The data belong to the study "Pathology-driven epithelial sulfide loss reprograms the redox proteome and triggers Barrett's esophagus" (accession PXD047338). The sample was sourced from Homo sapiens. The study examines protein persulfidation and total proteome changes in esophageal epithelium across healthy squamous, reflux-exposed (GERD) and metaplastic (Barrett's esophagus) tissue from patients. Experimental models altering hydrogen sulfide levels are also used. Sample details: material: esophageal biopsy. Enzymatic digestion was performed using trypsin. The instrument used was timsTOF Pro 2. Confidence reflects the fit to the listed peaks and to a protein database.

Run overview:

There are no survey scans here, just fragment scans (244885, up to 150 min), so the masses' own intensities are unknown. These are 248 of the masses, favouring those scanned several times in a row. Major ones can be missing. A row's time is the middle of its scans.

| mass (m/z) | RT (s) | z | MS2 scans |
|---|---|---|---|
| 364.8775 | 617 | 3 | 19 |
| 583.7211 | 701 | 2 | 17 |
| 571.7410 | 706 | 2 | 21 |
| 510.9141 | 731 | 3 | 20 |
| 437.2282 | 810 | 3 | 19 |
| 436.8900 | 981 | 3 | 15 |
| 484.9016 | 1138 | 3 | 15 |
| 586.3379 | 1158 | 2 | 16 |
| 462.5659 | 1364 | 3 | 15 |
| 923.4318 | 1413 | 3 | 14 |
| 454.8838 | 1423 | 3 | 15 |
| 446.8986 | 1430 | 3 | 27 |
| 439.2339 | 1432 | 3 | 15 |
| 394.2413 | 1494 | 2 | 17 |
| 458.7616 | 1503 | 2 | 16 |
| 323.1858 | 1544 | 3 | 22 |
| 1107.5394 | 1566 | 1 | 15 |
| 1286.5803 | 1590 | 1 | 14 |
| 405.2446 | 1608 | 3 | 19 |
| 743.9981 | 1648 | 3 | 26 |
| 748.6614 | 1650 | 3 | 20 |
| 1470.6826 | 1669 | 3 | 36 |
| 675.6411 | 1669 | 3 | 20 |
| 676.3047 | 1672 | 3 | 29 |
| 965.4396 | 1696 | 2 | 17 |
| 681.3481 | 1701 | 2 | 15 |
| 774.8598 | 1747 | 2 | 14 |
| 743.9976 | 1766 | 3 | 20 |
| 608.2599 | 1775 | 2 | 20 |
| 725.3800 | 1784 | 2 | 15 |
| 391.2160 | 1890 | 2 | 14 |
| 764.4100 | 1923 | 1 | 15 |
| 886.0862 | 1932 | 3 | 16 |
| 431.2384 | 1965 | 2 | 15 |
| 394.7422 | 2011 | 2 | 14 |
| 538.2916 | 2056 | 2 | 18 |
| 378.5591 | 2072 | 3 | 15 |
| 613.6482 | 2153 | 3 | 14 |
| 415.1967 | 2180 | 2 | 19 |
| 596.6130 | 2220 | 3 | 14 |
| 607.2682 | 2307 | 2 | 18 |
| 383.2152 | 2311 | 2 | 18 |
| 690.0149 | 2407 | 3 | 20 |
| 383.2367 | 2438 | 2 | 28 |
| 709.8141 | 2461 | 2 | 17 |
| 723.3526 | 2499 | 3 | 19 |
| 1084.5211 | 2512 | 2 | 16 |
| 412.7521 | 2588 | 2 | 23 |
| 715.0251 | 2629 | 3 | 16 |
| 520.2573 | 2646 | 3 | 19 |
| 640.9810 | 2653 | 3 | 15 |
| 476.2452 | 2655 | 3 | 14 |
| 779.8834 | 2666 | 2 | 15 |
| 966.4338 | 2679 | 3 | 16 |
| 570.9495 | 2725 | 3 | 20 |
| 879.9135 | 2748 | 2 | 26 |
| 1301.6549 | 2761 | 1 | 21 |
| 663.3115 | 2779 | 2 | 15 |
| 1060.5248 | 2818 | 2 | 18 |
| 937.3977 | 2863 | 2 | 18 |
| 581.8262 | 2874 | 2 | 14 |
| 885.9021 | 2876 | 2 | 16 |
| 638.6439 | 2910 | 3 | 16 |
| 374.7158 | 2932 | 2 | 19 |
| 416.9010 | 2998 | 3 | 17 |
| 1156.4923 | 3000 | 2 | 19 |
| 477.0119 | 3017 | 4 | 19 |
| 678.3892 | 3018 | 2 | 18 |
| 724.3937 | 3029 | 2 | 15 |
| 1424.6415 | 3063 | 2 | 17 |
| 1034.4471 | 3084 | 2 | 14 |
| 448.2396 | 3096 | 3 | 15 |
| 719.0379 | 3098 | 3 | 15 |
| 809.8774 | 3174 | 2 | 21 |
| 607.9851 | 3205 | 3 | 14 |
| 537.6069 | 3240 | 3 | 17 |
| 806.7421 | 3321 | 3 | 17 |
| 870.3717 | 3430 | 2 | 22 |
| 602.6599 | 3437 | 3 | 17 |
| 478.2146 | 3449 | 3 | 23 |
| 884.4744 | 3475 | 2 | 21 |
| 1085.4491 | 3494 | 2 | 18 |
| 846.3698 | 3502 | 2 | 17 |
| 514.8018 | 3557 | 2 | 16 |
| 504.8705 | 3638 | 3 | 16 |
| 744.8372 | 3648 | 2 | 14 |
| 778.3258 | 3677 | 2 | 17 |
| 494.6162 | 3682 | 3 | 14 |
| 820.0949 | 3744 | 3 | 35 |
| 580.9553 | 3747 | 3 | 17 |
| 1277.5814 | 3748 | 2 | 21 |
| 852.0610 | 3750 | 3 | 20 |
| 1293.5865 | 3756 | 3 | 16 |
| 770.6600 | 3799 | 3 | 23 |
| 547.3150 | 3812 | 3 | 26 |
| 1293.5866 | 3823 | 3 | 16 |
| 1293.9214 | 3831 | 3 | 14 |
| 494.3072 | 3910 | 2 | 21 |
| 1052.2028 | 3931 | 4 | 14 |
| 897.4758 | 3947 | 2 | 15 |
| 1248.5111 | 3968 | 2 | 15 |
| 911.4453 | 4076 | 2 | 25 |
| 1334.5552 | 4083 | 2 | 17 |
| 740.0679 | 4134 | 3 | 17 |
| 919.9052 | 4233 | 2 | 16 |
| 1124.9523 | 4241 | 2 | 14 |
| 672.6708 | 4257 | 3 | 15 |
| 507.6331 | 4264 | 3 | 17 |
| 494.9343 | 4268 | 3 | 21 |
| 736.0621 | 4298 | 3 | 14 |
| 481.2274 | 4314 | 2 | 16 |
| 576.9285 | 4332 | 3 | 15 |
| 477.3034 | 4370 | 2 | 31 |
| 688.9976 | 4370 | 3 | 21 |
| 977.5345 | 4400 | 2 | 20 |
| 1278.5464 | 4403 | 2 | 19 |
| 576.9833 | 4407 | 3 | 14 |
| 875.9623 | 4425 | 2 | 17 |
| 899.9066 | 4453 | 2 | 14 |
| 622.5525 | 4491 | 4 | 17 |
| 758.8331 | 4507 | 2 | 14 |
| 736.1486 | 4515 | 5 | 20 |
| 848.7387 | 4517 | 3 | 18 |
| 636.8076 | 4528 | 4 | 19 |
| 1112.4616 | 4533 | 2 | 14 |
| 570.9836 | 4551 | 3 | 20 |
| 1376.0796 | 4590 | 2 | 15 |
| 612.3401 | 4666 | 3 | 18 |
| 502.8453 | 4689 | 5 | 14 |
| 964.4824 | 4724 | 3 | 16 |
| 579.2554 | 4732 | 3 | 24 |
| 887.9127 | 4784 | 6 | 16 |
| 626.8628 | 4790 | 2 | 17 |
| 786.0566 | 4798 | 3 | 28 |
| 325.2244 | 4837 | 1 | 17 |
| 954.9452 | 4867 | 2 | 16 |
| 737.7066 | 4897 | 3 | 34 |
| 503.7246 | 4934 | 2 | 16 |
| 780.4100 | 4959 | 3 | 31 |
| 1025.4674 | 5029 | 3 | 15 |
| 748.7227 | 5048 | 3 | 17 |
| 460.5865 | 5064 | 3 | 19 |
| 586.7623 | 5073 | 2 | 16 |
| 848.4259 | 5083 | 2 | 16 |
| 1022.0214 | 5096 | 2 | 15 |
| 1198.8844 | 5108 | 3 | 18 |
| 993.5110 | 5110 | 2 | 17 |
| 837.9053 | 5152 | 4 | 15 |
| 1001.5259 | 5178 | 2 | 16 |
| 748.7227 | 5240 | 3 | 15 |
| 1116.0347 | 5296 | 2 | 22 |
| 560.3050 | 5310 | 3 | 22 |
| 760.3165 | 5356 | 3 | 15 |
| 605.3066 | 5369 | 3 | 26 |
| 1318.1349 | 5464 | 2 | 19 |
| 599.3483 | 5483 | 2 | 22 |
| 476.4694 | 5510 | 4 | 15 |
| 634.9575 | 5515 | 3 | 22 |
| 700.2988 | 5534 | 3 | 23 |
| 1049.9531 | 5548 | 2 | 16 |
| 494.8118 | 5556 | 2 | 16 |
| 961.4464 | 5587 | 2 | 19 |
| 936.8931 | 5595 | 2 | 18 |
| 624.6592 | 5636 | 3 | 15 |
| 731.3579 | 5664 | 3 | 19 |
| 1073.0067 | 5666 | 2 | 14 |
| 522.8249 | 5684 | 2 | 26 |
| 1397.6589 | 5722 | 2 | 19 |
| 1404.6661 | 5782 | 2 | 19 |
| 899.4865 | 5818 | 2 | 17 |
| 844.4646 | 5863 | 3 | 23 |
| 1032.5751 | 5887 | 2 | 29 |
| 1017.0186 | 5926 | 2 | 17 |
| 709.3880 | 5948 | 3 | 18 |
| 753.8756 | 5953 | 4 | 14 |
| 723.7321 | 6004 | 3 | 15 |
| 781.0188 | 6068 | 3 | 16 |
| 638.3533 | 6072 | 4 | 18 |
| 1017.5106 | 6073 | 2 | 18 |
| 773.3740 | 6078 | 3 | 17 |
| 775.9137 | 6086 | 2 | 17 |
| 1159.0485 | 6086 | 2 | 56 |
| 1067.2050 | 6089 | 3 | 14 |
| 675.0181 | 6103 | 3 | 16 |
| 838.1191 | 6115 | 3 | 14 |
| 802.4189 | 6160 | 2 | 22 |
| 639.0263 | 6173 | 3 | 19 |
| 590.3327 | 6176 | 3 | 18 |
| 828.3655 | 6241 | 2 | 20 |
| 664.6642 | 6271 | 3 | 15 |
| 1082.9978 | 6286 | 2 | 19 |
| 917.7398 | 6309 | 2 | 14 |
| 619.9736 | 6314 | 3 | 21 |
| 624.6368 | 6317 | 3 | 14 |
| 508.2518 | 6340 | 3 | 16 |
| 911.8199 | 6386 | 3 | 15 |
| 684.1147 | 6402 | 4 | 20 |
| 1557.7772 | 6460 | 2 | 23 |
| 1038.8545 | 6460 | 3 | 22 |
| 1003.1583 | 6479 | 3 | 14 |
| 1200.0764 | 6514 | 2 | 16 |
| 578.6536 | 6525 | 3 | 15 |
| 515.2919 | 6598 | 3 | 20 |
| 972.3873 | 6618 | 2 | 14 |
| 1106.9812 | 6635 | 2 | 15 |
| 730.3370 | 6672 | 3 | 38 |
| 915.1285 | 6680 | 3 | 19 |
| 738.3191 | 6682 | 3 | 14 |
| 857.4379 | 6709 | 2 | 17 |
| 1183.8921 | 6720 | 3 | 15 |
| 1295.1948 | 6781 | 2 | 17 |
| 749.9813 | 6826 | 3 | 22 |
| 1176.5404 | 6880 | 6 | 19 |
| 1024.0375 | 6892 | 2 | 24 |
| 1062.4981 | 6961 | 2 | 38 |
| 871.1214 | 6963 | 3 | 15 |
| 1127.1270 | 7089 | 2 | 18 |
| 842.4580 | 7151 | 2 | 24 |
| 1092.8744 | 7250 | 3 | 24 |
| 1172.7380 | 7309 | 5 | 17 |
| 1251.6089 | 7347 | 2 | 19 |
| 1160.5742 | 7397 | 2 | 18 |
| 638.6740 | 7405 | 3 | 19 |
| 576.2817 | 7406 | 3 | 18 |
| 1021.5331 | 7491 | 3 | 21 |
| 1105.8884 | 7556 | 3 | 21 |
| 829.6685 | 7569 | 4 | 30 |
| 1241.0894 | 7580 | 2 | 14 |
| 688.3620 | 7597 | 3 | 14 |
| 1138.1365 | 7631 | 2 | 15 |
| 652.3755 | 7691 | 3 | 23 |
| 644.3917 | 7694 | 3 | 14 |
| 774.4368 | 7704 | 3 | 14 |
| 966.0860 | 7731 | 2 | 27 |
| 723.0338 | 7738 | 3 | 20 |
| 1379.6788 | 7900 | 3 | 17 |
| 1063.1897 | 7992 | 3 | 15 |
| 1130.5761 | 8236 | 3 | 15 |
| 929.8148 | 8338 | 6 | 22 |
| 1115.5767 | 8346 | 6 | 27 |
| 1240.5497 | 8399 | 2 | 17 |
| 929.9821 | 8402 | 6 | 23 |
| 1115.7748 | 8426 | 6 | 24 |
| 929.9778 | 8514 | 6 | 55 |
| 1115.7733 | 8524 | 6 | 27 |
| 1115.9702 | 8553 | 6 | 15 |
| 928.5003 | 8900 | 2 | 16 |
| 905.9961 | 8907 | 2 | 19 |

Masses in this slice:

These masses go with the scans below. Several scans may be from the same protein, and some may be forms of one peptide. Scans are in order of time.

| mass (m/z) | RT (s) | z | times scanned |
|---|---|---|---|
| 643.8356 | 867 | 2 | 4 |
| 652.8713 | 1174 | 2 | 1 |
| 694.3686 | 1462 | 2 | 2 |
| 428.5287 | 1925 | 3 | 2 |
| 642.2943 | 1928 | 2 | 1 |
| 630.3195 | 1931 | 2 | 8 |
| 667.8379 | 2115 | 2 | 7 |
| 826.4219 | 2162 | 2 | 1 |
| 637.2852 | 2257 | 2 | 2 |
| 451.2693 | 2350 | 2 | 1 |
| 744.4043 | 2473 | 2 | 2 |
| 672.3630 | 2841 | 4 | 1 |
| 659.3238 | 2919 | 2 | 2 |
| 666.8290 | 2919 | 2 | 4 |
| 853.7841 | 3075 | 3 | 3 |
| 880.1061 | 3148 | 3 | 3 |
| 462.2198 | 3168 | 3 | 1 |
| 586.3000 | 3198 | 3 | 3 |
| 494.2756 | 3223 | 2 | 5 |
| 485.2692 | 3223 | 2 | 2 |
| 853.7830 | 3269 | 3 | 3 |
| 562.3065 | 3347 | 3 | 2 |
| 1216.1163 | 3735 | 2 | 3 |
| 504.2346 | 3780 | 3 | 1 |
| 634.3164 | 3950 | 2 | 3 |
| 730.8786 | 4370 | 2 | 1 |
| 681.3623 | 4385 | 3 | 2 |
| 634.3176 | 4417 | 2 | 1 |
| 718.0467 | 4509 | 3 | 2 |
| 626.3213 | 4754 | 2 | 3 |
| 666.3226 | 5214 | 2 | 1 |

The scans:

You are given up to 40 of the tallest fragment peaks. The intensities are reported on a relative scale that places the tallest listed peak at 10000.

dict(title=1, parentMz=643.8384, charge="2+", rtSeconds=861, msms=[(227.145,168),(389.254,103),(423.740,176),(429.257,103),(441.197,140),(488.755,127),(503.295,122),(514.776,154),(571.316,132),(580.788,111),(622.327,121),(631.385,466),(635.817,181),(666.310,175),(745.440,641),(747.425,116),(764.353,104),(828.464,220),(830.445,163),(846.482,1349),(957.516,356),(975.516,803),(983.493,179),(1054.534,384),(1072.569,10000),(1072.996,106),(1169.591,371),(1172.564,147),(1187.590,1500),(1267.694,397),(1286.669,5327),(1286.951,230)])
Rank 1: VDPETNKNITR
Confidence: confident
Peaks accounted for: y3 389.254, y7++ 423.740, b4 441.197, y4 503.295, y5 631.385, y6 745.440, y7-H2O 828.464, y7 846.482, y8-H2O 957.516, y8 975.516, y9 1072.569, y10-H2O 1169.591, y10 1187.590, p 1286.669

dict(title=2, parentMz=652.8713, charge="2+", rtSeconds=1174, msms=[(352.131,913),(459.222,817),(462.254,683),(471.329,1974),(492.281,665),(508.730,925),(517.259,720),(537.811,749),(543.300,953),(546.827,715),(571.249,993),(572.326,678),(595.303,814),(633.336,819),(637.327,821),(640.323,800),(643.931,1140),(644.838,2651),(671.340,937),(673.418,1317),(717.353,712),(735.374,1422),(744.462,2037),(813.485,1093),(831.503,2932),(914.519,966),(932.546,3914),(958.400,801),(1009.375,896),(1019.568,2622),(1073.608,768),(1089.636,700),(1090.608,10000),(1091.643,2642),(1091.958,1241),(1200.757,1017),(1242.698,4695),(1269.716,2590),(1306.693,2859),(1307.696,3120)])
Rank 1: TIASTSATTPVKK
Confidence: confident
Peaks accounted for: y4 471.329, y6 673.418, y7 744.462, y8-H2O 813.485, y8 831.503, y9-H2O 914.519, y9 932.546, y10 1019.568, y11 1090.608

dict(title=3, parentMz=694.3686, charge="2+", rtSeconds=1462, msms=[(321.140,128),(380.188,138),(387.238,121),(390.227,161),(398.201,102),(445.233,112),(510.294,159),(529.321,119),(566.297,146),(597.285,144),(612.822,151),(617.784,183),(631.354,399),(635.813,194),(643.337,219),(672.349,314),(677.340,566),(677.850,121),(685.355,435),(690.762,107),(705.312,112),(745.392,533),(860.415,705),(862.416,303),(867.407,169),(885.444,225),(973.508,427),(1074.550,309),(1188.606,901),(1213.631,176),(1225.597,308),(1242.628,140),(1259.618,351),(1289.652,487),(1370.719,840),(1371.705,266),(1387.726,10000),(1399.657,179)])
Rank 1: KANTLDNQLTNR
Confidence: confident
Peaks accounted for: b4-NH3 398.201, b5-H2O 510.294, y5 631.354, b6 643.337, p-H2O++ 685.355, y6 745.392, y7 860.415, b8 885.444, y8 973.508, y9 1074.550, y10 1188.606, b11 1213.631, y11-NH3 1242.628, y11 1259.618, p 1387.726

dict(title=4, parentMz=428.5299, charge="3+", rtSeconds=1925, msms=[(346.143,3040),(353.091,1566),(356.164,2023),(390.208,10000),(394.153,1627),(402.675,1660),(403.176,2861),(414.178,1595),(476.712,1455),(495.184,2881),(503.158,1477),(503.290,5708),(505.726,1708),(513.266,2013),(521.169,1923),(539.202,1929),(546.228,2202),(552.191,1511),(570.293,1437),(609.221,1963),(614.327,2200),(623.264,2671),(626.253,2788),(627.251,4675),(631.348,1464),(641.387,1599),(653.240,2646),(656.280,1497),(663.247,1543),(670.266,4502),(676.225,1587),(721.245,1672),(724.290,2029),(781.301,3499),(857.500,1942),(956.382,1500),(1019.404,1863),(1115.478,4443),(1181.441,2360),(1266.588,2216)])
Rank 1: ANTLDNQLTNR plus an aluminium ion in place of three protons (+23.958 Da), site not determined
Confidence: tentative
Peaks accounted for: y3 390.208, y4 503.290, b5 539.202, y5-NH3 614.327, y5 631.348, b6 653.240, b7 781.301

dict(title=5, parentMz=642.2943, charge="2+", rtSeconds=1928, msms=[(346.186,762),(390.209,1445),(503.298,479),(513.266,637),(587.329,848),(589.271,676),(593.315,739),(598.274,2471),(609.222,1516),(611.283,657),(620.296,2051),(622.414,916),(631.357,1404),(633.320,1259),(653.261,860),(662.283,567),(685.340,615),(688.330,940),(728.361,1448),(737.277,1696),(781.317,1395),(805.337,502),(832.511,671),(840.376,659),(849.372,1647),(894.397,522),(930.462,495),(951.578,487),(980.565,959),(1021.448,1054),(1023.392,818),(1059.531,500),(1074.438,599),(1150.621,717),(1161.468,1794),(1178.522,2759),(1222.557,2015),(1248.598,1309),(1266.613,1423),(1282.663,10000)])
Rank 1: ANTLDNQLTNR + an aluminium ion in place of three protons (+23.958 Da) (site open)
Confidence: tentative
Peaks accounted for: y3 390.209, y4 503.298, y10-NH3++ 598.274, y5 631.357, b7 781.317, b8 894.397

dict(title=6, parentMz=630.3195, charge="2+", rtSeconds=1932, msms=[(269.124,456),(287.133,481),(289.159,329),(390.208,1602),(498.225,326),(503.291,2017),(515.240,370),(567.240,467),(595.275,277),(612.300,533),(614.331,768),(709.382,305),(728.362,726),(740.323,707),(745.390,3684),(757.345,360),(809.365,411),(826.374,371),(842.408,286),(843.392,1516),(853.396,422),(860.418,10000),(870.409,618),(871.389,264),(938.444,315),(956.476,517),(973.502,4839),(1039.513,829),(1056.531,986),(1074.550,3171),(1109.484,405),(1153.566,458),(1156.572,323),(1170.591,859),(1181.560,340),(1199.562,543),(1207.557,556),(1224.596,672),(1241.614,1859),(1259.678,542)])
Compared with scan 3, the neutral mass is about 128.10 Da lighter. Recurring here: scan 3's y6, y7, y8 and y9. Moved by the same mass: scan 3's b6 to 515.240 (b5 here), b8 to 757.345 (b7 here).
Rank 1: ANTLDNQLTNR
Confidence: confident
Peaks accounted for: b3-H2O 269.124, b3 287.133, y2 289.159, y3 390.208, y4 503.291, b5 515.240, y6-NH3 728.362, b7-NH3 740.323, y6 745.390, b7 757.345, y7-H2O 842.408, y7-NH3 843.392, b8-NH3 853.396, y7 860.418, y8-NH3 956.476, y8 973.502, y9-H2O 1056.531, y9 1074.550, y10-H2O 1170.591

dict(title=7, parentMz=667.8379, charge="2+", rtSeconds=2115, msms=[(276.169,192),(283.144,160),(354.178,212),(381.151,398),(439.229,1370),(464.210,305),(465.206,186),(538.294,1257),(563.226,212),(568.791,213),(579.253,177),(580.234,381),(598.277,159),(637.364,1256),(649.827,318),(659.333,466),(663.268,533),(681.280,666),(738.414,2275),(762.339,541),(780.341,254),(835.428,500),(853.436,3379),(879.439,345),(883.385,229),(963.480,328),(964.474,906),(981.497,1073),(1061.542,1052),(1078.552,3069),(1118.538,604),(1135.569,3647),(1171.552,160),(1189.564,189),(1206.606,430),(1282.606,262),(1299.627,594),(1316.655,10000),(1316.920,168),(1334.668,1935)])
Rank 1: QAGPQDTVVYTR
Confidence: confident
Peaks accounted for: y2 276.169, b4 354.178, y3 439.229, b5-NH3 465.206, y4 538.294, b6-H2O 579.253, b6-NH3 580.234, y5 637.364, p-NH3++ 659.333, b7-NH3 681.280, y6 738.414, b8-NH3 780.341, y7-H2O 835.428, y7 853.436, y8-H2O 963.480, y8-NH3 964.474, y8 981.497, y9 1078.552, y10-NH3 1118.538, y10 1135.569, y11-NH3 1189.564, y11 1206.606, p 1334.668

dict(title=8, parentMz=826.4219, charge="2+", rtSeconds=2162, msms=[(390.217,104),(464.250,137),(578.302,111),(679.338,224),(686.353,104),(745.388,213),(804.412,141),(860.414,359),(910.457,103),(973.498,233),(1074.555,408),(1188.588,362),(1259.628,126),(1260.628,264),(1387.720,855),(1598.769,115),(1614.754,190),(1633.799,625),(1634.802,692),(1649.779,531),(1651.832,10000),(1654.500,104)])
Against scan 3, this peptide measures about 264.11 Da heavier. Recurring here: scan 3's y6, y7, y8, y9, y10 and y11.
Rank 1: TYKANTLDNQLTNR
Confidence: confident
Peaks accounted for: y3 390.217, b4 464.250, b5 578.302, b6 679.338, y6 745.388, y7 860.414, y8 973.498, y9 1074.555, y10 1188.588, y11 1259.628, y12 1387.720, p 1651.832

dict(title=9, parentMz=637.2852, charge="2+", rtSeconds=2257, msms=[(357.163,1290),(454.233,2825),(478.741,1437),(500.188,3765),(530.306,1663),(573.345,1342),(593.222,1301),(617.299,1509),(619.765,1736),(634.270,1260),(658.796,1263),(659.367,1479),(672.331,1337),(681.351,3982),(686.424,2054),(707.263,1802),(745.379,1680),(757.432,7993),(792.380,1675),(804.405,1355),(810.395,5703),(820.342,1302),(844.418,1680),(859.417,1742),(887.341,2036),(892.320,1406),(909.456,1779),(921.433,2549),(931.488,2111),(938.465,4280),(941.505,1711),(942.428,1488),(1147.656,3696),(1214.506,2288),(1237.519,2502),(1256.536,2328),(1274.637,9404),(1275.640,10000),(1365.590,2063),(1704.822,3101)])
Rank 1: DGYQENISGKY
Confidence: confident
Peaks accounted for: y4 454.233, b5 593.222, y6 681.351, b6 707.263, y7-H2O 792.380, y7 810.395, b7 820.342, y8-NH3 921.433, y8 938.465

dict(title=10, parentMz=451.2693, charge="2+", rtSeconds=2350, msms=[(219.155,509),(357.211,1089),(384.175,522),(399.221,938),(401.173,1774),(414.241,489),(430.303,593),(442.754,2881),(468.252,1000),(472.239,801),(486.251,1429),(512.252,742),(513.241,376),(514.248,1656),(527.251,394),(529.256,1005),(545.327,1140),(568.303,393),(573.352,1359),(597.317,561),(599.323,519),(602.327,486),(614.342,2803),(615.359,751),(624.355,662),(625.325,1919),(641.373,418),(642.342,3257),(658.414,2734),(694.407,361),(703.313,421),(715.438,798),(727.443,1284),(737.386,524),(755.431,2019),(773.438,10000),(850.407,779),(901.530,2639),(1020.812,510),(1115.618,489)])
Rank 1: KDLDGLIK
Confidence: confident
Peaks accounted for: b3 357.211, internal LDGL 399.221, y4 430.303, p-NH3++ 442.754, b4 472.239, b5 529.256, y5 545.327, b6-NH3 625.325, b6 642.342, y6 658.414, b7 755.431, y7 773.438, p 901.530

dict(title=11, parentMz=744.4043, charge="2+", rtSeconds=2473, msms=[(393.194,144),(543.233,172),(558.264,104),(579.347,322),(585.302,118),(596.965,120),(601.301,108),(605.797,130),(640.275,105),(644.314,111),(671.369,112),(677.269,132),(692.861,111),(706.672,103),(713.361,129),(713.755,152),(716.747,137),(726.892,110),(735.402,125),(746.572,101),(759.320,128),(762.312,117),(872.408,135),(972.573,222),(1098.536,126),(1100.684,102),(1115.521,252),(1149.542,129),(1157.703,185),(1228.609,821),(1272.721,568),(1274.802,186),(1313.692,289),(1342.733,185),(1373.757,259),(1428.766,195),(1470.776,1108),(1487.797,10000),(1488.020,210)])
Rank 1: NTDGKQDLDKLIK
Confidence: confident
Peaks accounted for: b10++ 558.264, y10++ 579.347, b11-H2O++ 605.797, p-H2O++ 735.402, b7 759.320, b8 872.408, y8 972.573, y9 1100.684, b10 1115.521, y10 1157.703, b11 1228.609, y11 1272.721, y12 1373.757, p 1487.797

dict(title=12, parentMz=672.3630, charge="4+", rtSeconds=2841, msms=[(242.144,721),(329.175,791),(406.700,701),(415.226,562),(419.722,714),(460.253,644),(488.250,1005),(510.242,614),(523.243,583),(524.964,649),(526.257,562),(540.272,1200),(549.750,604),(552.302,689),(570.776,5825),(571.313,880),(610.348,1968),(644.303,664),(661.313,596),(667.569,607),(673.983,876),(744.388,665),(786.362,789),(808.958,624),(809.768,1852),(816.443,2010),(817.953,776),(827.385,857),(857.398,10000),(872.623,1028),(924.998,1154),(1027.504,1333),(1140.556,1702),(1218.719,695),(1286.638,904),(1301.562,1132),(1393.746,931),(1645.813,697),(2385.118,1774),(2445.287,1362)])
Rank 1: LQPGGSLNANTSNTIASTSATTPVKKK
Confidence: tentative
Peaks accounted for: b2 242.144, b6-NH3 523.243, b6 540.272, y18++ 924.998, b12 1140.556, y12 1218.719, y25 2445.287

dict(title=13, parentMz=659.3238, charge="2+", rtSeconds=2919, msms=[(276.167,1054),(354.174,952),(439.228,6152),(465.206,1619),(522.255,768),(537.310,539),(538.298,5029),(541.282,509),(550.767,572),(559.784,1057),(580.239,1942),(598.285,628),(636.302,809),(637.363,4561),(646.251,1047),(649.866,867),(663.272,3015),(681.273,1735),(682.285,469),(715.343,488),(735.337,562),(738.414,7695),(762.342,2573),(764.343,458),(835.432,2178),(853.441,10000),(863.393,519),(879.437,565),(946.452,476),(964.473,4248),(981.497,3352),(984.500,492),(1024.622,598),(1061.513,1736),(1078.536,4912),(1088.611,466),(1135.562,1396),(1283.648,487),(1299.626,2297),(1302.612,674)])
Compared with scan 7, this peptide measures about 17.03 Da lighter. Recurring here: scan 7's y3, y4, y5, y6, y7, y8, y9 and y10.
Rank 1: (pyro)-QAGPQDTVVYTR
Confidence: confident
Peaks accounted for: y2 276.167, internal AGPQ 354.174, y3 439.228, b5 465.206, y4 538.298, y10-NH3++ 559.784, b6 580.239, y5 637.363, b7-H2O 663.272, b7 681.273, y6 738.414, b8-H2O 762.342, y7-H2O 835.432, y7 853.441, b9 879.437, y8-NH3 964.473, y8 981.497, y9-NH3 1061.513, y9 1078.536, y10 1135.562

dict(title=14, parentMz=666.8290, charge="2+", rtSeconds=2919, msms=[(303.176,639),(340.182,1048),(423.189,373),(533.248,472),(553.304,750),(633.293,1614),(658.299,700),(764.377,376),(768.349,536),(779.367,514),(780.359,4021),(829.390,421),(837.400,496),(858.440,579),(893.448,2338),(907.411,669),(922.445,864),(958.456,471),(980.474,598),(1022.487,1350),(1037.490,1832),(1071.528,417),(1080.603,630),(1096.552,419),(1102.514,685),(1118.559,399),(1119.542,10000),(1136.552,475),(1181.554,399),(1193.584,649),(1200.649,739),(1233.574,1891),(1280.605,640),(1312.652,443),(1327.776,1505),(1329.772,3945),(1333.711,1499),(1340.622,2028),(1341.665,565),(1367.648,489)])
Rank 1: VNPEIFTNN(deam)QR
Confidence: leaning
Next best: VNPEIFTN(deam)NQR [doubtful]
These differ only in where the modification sits.
Fragments explained for the leading candidate: y2 303.176, b4-NH3 423.189, b5 553.304, y5 633.293, y6 780.359, y7 893.448, y8 1022.487, y9-NH3 1102.514, y9 1119.542, y10 1233.574

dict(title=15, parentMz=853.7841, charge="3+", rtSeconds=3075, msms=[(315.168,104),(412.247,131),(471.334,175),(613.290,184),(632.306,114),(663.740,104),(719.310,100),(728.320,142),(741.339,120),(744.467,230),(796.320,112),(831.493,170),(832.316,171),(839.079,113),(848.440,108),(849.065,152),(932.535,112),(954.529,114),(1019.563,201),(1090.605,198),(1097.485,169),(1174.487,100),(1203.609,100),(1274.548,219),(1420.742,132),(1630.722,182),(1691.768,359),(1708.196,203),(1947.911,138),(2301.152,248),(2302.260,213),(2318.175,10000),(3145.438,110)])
Rank 1: LQPGGSLNANTSNTIASTSATTPVKK isolated at M+1
Confidence: doubtful
Next best: LQPGGSLNAN(deam)TSNTIASTSATTPVKK [doubtful]; LQPGGSLN(deam)ANTSNTIASTSATTPVKK [doubtful]; LQPGGSLNANTSN(deam)TIASTSATTPVKK [doubtful]
Fragments explained for the leading candidate: y4 471.334, y7 744.467, y8 831.493, y9 932.535, y10 1019.563, y11 1090.605

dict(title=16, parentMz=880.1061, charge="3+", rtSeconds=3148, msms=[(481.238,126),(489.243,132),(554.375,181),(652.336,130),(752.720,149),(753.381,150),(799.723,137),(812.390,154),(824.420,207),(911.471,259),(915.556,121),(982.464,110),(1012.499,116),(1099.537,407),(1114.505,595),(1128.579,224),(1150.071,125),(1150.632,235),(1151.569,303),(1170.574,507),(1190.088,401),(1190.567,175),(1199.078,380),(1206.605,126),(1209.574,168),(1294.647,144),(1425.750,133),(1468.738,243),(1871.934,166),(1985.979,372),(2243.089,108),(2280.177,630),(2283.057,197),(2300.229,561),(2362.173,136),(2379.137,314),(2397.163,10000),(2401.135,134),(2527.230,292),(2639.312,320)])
Rank 1: LQPGGSLNANTSNTIASTSATT(ph)PVKK
Confidence: leaning
Peaks accounted for: y5-H3PO4 554.375, y5 652.336, y6 753.381, y24+++ 799.723, y7 824.420, y8 911.471, y9 1012.499, y10 1099.537, y11 1170.574, y24-H2O++ 1190.088, y24-NH3++ 1190.567, y24++ 1199.078, b15 1468.738, y18 1871.934, y19 1985.979, y22 2243.089, y23-NH3 2283.057, y24-H2O 2379.137, y24 2397.163

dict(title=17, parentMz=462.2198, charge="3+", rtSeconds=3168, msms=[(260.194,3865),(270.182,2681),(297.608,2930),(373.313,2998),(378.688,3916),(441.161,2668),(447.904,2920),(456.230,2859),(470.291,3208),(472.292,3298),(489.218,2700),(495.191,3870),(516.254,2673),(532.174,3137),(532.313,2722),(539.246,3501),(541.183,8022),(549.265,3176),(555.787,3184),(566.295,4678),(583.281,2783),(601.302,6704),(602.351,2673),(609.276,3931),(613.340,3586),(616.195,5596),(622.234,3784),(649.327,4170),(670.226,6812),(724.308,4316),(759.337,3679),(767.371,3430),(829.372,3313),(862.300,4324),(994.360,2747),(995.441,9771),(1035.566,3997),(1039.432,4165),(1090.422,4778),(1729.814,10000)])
Rank 1: SDKGEELDNLIK, carrying an aluminium ion in place of three protons (+23.958 Da) at an undetermined site
Confidence: tentative
Peaks accounted for: y2 260.194, b8-NH3++ 441.161, b5 541.183, y5 602.351, b6 670.226, b9-H2O 994.360

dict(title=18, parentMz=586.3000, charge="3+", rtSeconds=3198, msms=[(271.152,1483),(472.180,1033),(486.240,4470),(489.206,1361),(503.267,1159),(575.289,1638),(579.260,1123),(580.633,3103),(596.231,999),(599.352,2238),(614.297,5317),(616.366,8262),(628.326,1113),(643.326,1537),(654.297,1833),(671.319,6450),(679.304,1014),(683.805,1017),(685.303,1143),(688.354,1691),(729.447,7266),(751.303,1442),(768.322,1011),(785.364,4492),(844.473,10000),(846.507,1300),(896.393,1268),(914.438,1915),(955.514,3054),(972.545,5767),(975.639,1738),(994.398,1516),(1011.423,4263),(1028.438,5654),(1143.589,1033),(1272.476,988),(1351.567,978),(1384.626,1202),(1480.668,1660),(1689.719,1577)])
Rank 1: NRTNQGNQDLENLIK
Confidence: confident
Peaks accounted for: b2 271.152, b4 486.240, p-NH3+++ 580.633, b5 614.297, y5 616.366, a6 643.326, b6-NH3 654.297, b6 671.319, b12-H2O++ 683.805, y6 729.447, b7 785.364, y7 844.473, b8-NH3 896.393, y8-NH3 955.514, y8 972.545, b9-NH3 1011.423, b9 1028.438, y10 1143.589, b12 1384.626, b13-NH3 1480.668

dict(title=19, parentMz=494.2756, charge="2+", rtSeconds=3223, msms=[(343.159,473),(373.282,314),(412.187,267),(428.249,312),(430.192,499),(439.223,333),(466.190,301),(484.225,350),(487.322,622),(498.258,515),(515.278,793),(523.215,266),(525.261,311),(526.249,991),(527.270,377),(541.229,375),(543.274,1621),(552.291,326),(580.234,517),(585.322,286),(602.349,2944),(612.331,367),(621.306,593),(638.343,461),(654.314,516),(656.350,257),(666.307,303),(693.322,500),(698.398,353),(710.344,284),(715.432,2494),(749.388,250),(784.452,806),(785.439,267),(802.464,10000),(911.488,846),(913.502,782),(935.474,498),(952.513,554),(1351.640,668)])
Rank 1: GQSLDNLIK
Confidence: confident
Peaks accounted for: internal LDN 343.159, y3 373.282, internal SLDN 430.192, y4 487.322, y5-NH3 585.322, y5 602.349, b7-H2O 710.344, y6 715.432, y7-H2O 784.452, y7-NH3 785.439, y7 802.464, y8-NH3 913.502

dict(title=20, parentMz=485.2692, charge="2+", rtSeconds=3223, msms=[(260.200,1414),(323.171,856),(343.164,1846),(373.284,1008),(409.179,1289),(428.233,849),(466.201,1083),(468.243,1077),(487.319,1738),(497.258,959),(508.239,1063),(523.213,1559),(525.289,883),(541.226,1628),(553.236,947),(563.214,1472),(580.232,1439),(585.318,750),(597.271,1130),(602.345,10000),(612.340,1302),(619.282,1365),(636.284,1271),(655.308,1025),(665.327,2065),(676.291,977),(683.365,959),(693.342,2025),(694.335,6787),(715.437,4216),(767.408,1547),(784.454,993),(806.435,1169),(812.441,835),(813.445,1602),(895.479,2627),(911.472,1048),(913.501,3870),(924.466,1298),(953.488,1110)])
Relative to scan 19, the neutral mass is about 18.01 Da lighter. Recurring here: that scan's y3, y4, y5 and y6. Shifted by that mass: scan 19's y7 to 784.454.
Rank 1: GQS(-h2o)LDNLIK
Confidence: fairly confident
Peaks accounted for: y2 260.200, internal LDN 343.164, y3 373.284, b5-NH3 466.201, y4 487.319, b6-NH3 580.232, y5-NH3 585.318, b6 597.271, y5 602.345, y6 715.437, y7 784.454, y8-NH3 895.479

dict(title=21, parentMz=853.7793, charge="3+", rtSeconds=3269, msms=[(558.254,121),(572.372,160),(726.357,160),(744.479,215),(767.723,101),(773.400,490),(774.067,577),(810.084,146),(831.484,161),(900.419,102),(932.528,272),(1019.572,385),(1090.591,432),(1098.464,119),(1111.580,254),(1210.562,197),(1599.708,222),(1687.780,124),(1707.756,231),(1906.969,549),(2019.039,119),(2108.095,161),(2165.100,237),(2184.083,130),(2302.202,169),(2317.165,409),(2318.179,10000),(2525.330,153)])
Rank 1: LQPGGSLN(deam)ANTSNTIASTSATTPVKK
Confidence: doubtful
Next best: LQPGGSLNAN(deam)TSNTIASTSATTPVKK [doubtful]; LQPGGSLNANTSN(deam)TIASTSATTPVKK [doubtful]; LQPGGSLNANTSNTIASTSATTPVKK isolated at M+1 [doubtful]
Fragments explained for the leading candidate: y5 572.372, y8 831.484, y9 932.528, y10 1019.572, y11 1090.591, y19 1906.969, y24 2318.179

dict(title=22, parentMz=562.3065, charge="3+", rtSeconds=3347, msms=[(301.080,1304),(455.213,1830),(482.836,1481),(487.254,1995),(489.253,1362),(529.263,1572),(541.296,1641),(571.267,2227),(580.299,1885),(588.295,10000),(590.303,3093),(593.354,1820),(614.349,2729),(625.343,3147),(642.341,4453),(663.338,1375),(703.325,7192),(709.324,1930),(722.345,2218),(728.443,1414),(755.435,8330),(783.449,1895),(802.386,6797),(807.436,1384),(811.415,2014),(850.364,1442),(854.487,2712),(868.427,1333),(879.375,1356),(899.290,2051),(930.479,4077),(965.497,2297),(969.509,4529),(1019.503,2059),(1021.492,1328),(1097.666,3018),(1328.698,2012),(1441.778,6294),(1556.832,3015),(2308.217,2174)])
Compared with scan 10, the neutral mass is about 783.37 Da heavier. Recurring here: scan 10's b5, b6 and b7. Shifted by that mass: that scan's y5 to 1328.698 (y12 here), y6 to 1441.778 (y13 here), y7 to 1556.832 (y14 here).
Rank 1: KDLDGLIKVDPETNK
Confidence: confident
Peaks accounted for: b4-NH3 455.213, b5 529.263, y5-NH3 571.267, y5 588.295, a6 614.349, b6 642.341, y6 703.325, b7 755.435, y7 802.386, y8 930.479, y12 1328.698, y13 1441.778, y14 1556.832

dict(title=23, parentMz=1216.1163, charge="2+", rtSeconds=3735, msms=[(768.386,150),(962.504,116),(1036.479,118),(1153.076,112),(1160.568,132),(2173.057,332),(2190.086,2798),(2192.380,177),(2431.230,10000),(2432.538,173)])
Rank 1: LQPGGSLN(deam)ANTSNTIASTSATTPVK
Confidence: tentative
Peaks accounted for: b8 768.386, y10 962.504, y23-NH3 2173.057, y23 2190.086, p 2431.230

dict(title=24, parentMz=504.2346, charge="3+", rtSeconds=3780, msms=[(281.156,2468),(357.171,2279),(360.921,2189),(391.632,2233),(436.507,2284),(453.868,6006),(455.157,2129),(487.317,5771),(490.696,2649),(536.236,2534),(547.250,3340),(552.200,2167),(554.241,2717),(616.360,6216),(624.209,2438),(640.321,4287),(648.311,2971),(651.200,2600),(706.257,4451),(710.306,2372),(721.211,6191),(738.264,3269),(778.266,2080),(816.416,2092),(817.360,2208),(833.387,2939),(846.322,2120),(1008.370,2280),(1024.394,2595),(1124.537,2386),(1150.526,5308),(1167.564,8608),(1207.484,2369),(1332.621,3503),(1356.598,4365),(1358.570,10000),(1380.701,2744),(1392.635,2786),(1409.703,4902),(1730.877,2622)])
Rank 1: TNQGNQDLENLIK plus an aluminium ion in place of three protons (+23.958 Da), site not determined
Confidence: tentative
Peaks accounted for: y4 487.317, y9-NH3++ 547.250, y5 616.360, y11++ 648.311, b9 1024.394, y10-NH3 1150.526, y10 1167.564, y12-NH3 1392.635

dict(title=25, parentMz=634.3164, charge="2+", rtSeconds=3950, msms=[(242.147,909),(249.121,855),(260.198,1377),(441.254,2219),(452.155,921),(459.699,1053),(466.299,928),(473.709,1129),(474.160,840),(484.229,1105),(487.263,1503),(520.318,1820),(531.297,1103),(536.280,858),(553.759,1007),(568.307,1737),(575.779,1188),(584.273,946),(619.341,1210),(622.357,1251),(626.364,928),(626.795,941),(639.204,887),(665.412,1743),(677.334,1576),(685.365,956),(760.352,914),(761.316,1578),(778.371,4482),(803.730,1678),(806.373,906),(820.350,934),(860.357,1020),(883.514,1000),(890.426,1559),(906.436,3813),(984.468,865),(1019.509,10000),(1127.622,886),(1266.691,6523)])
Rank 1: TFLQDNSW(ox)IK
Confidence: fairly confident
Peaks accounted for: b2 249.121, y2 260.198, y4-H2O 531.297, y6-H2O 760.352, y6 778.371, b7 806.373, y7 906.436, y8 1019.509

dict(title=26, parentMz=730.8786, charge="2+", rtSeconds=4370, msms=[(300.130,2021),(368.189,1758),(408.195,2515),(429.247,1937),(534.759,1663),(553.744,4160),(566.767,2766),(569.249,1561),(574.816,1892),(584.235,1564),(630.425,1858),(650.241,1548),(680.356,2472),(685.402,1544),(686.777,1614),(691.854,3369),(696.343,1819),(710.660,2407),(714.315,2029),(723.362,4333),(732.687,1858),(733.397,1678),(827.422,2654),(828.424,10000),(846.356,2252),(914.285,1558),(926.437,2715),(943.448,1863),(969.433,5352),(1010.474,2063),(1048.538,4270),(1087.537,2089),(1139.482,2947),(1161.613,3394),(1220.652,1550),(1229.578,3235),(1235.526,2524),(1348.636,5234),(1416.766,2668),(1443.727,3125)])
Rank 1: NQGLDSLFR(cit)ANPK
Confidence: tentative
Peaks accounted for: b3 300.130, y4 429.247, y6 733.397, y9 1048.538, y10 1161.613

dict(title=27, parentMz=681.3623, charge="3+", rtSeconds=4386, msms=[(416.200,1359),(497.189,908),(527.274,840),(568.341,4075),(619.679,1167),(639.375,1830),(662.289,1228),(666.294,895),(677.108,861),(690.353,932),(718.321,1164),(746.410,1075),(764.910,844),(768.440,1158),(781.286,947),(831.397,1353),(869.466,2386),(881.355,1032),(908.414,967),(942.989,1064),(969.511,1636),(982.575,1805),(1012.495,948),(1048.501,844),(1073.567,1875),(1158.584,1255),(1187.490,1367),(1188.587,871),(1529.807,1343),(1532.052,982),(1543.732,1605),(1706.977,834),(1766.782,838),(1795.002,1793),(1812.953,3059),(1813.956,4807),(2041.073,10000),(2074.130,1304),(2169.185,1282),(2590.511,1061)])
Rank 1: DLDGLIKVDPETNKN(deam)ITR
Confidence: tentative
Next best: DLDGLIKVDPETN(deam)KNITR [doubtful]
These differ only in where the modification sits.
Fragments explained for the leading candidate: y6 746.410, y13++ 764.910, b9 969.511, y9 1073.567, y10 1188.587, y16 1813.956

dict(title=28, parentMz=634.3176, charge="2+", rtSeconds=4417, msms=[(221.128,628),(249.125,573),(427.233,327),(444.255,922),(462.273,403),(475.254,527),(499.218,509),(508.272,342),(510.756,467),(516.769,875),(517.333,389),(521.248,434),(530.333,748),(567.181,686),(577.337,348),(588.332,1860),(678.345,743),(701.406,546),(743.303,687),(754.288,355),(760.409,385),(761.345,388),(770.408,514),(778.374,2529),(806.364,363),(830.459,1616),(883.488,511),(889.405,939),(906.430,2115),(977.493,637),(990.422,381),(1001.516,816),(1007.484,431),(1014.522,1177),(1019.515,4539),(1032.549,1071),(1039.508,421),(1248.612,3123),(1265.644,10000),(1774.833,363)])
Rank 1: TFLQDNSW(ox)IK
Confidence: tentative
Peaks accounted for: a2 221.128, b2 249.125, y3 462.273, y6-NH3 761.345, y6 778.374, b7 806.364, y7-NH3 889.405, y7 906.430, b8-H2O 990.422, y8-H2O 1001.516, y8 1019.515

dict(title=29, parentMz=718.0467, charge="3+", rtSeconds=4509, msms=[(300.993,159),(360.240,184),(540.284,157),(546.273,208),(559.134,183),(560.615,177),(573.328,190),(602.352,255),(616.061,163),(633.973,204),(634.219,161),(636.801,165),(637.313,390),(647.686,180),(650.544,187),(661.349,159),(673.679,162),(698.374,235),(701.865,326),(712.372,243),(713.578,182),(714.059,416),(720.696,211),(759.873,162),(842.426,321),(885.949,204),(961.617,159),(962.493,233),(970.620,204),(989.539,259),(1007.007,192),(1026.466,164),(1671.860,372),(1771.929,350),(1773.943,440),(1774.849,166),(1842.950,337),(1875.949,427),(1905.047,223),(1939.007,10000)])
Rank 1: unassigned

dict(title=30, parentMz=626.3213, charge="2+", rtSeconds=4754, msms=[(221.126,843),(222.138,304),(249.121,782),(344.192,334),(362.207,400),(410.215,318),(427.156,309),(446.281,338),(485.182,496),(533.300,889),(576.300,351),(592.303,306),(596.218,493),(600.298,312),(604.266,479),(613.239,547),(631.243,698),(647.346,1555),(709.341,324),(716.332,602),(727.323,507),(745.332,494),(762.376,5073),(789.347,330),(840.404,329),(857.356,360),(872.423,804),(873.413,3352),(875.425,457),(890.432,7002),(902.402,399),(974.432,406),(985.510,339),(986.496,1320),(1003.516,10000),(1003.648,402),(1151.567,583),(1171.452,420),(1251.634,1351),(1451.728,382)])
Against scan 25, this peptide measures about 15.99 Da lighter. Recurring here: that scan's b2. Shifted by that mass: that scan's y6 to 762.376, y7 to 890.432, y8 to 1003.516.
Rank 1: TFLQDNSWIK
Confidence: confident
Peaks accounted for: a2 221.126, b2 249.121, b3-H2O 344.192, b3 362.207, y3 446.281, y4 533.300, y5 647.346, y6 762.376, b7-NH3 789.347, y7-H2O 872.423, y7-NH3 873.413, y7 890.432, b8-H2O 974.432, y8-H2O 985.510, y8-NH3 986.496, y8 1003.516, p 1251.634

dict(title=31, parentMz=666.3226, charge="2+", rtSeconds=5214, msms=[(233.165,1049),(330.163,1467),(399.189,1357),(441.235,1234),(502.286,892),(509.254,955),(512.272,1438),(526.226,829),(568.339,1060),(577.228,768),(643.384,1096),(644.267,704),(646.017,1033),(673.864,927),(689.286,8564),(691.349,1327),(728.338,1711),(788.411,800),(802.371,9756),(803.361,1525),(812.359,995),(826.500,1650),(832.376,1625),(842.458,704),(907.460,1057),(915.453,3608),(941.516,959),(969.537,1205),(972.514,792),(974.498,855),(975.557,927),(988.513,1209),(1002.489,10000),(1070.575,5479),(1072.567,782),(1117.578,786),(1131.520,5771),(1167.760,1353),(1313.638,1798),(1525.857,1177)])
Rank 1: SLESLIYM(diox)STR
Confidence: fairly confident
Peaks accounted for: b3 330.163, b4-H2O 399.189, b5-H2O 512.272, y4 526.226, y5 689.286, b7-H2O 788.411, y6 802.371, y7 915.453, y8 1002.489, y9 1131.520

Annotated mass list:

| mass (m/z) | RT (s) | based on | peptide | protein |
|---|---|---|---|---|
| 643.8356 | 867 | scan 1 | VDPETNKNITR | SCEL |
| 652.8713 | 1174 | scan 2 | TIASTSATTPVKK | SCEL |
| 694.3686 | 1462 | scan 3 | KANTLDNQLTNR | SCEL |
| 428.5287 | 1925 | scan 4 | ANTLDNQLTNR with an aluminium ion in place of three protons (+23.958 Da); the site is not settled (only a guess) | SCEL, if the peptide is right |
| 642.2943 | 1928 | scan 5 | ANTLDNQLTNR, carrying an aluminium ion in place of three protons (+23.958 Da) at an undetermined site (only a guess) | SCEL, if the peptide is right |
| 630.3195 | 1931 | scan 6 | ANTLDNQLTNR | SCEL |
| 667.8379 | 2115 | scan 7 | QAGPQDTVVYTR | SCEL |
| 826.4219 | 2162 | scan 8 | TYKANTLDNQLTNR | SCEL |
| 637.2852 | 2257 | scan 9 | DGYQENISGKY | SCEL |
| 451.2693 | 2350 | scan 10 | KDLDGLIK | SCEL |
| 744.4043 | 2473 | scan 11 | NTDGKQDLDKLIK | SCEL |
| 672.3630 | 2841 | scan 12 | LQPGGSLNANTSNTIASTSATTPVKKK (uncertain) | SCEL, if the peptide is right |
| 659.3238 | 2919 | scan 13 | (pyro)-QAGPQDTVVYTR | SCEL |
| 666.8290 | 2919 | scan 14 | VNPEIFTNN(deam)QR (site uncertain) | SCEL |
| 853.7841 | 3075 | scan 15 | LQPGGSLNANTSNTIASTSATTPVKK isolated at M+1 (only a guess) | SCEL, if the peptide is right |
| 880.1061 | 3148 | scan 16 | LQPGGSLNANTSNTIASTSATT(ph)PVKK (uncertain) | SCEL, if the peptide is right |
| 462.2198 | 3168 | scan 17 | SDKGEELDNLIK, carrying an aluminium ion in place of three protons (+23.958 Da) at an undetermined site (only a guess) | SCEL, if the peptide is right |
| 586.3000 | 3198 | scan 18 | NRTNQGNQDLENLIK | SCEL |
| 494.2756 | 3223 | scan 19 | GQSLDNLIK | SCEL |
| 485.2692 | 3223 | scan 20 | GQS(-h2o)LDNLIK | SCEL |
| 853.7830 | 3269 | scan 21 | LQPGGSLN(deam)ANTSNTIASTSATTPVKK (modification uncertain) | SCEL |
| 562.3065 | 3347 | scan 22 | KDLDGLIKVDPETNK | SCEL |
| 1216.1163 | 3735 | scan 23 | LQPGGSLN(deam)ANTSNTIASTSATTPVK (only a guess) | SCEL, if the peptide is right |
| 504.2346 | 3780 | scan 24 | TNQGNQDLENLIK plus an aluminium ion in place of three protons (+23.958 Da), site not determined (only a guess) | SCEL, if the peptide is right |
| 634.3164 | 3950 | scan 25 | TFLQDNSW(ox)IK | SCEL |
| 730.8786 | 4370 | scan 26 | NQGLDSLFR(cit)ANPK (only a guess) | SCEL, if the peptide is right |
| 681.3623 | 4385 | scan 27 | DLDGLIKVDPETNKN(deam)ITR (only a guess) | SCEL, if the peptide is right |
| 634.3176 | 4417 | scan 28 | TFLQDNSW(ox)IK (only a guess) | SCEL, if the peptide is right |
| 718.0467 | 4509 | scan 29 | unknown | - |
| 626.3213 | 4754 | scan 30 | TFLQDNSWIK | SCEL |
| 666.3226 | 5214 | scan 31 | SLESLIYM(diox)STR | SCEL |

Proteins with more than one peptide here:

- Scans 1, 2, 3, 6, 7, 8, 9, 10, 11, 13, 14, 18, 19, 20, 21, 22, 25, 30 and 31: 16 peptides of Sciellin (SCEL, O95171). These scans cover residues 38-47, 107-120, 133-158, 289-299, 368-395, 441-455, 481-504, 571-582 and 593-603 of its 688 residues. Scans 4, 5, 12, 15, 16, 17, 23, 24, 26, 27 and 28 may belong here too.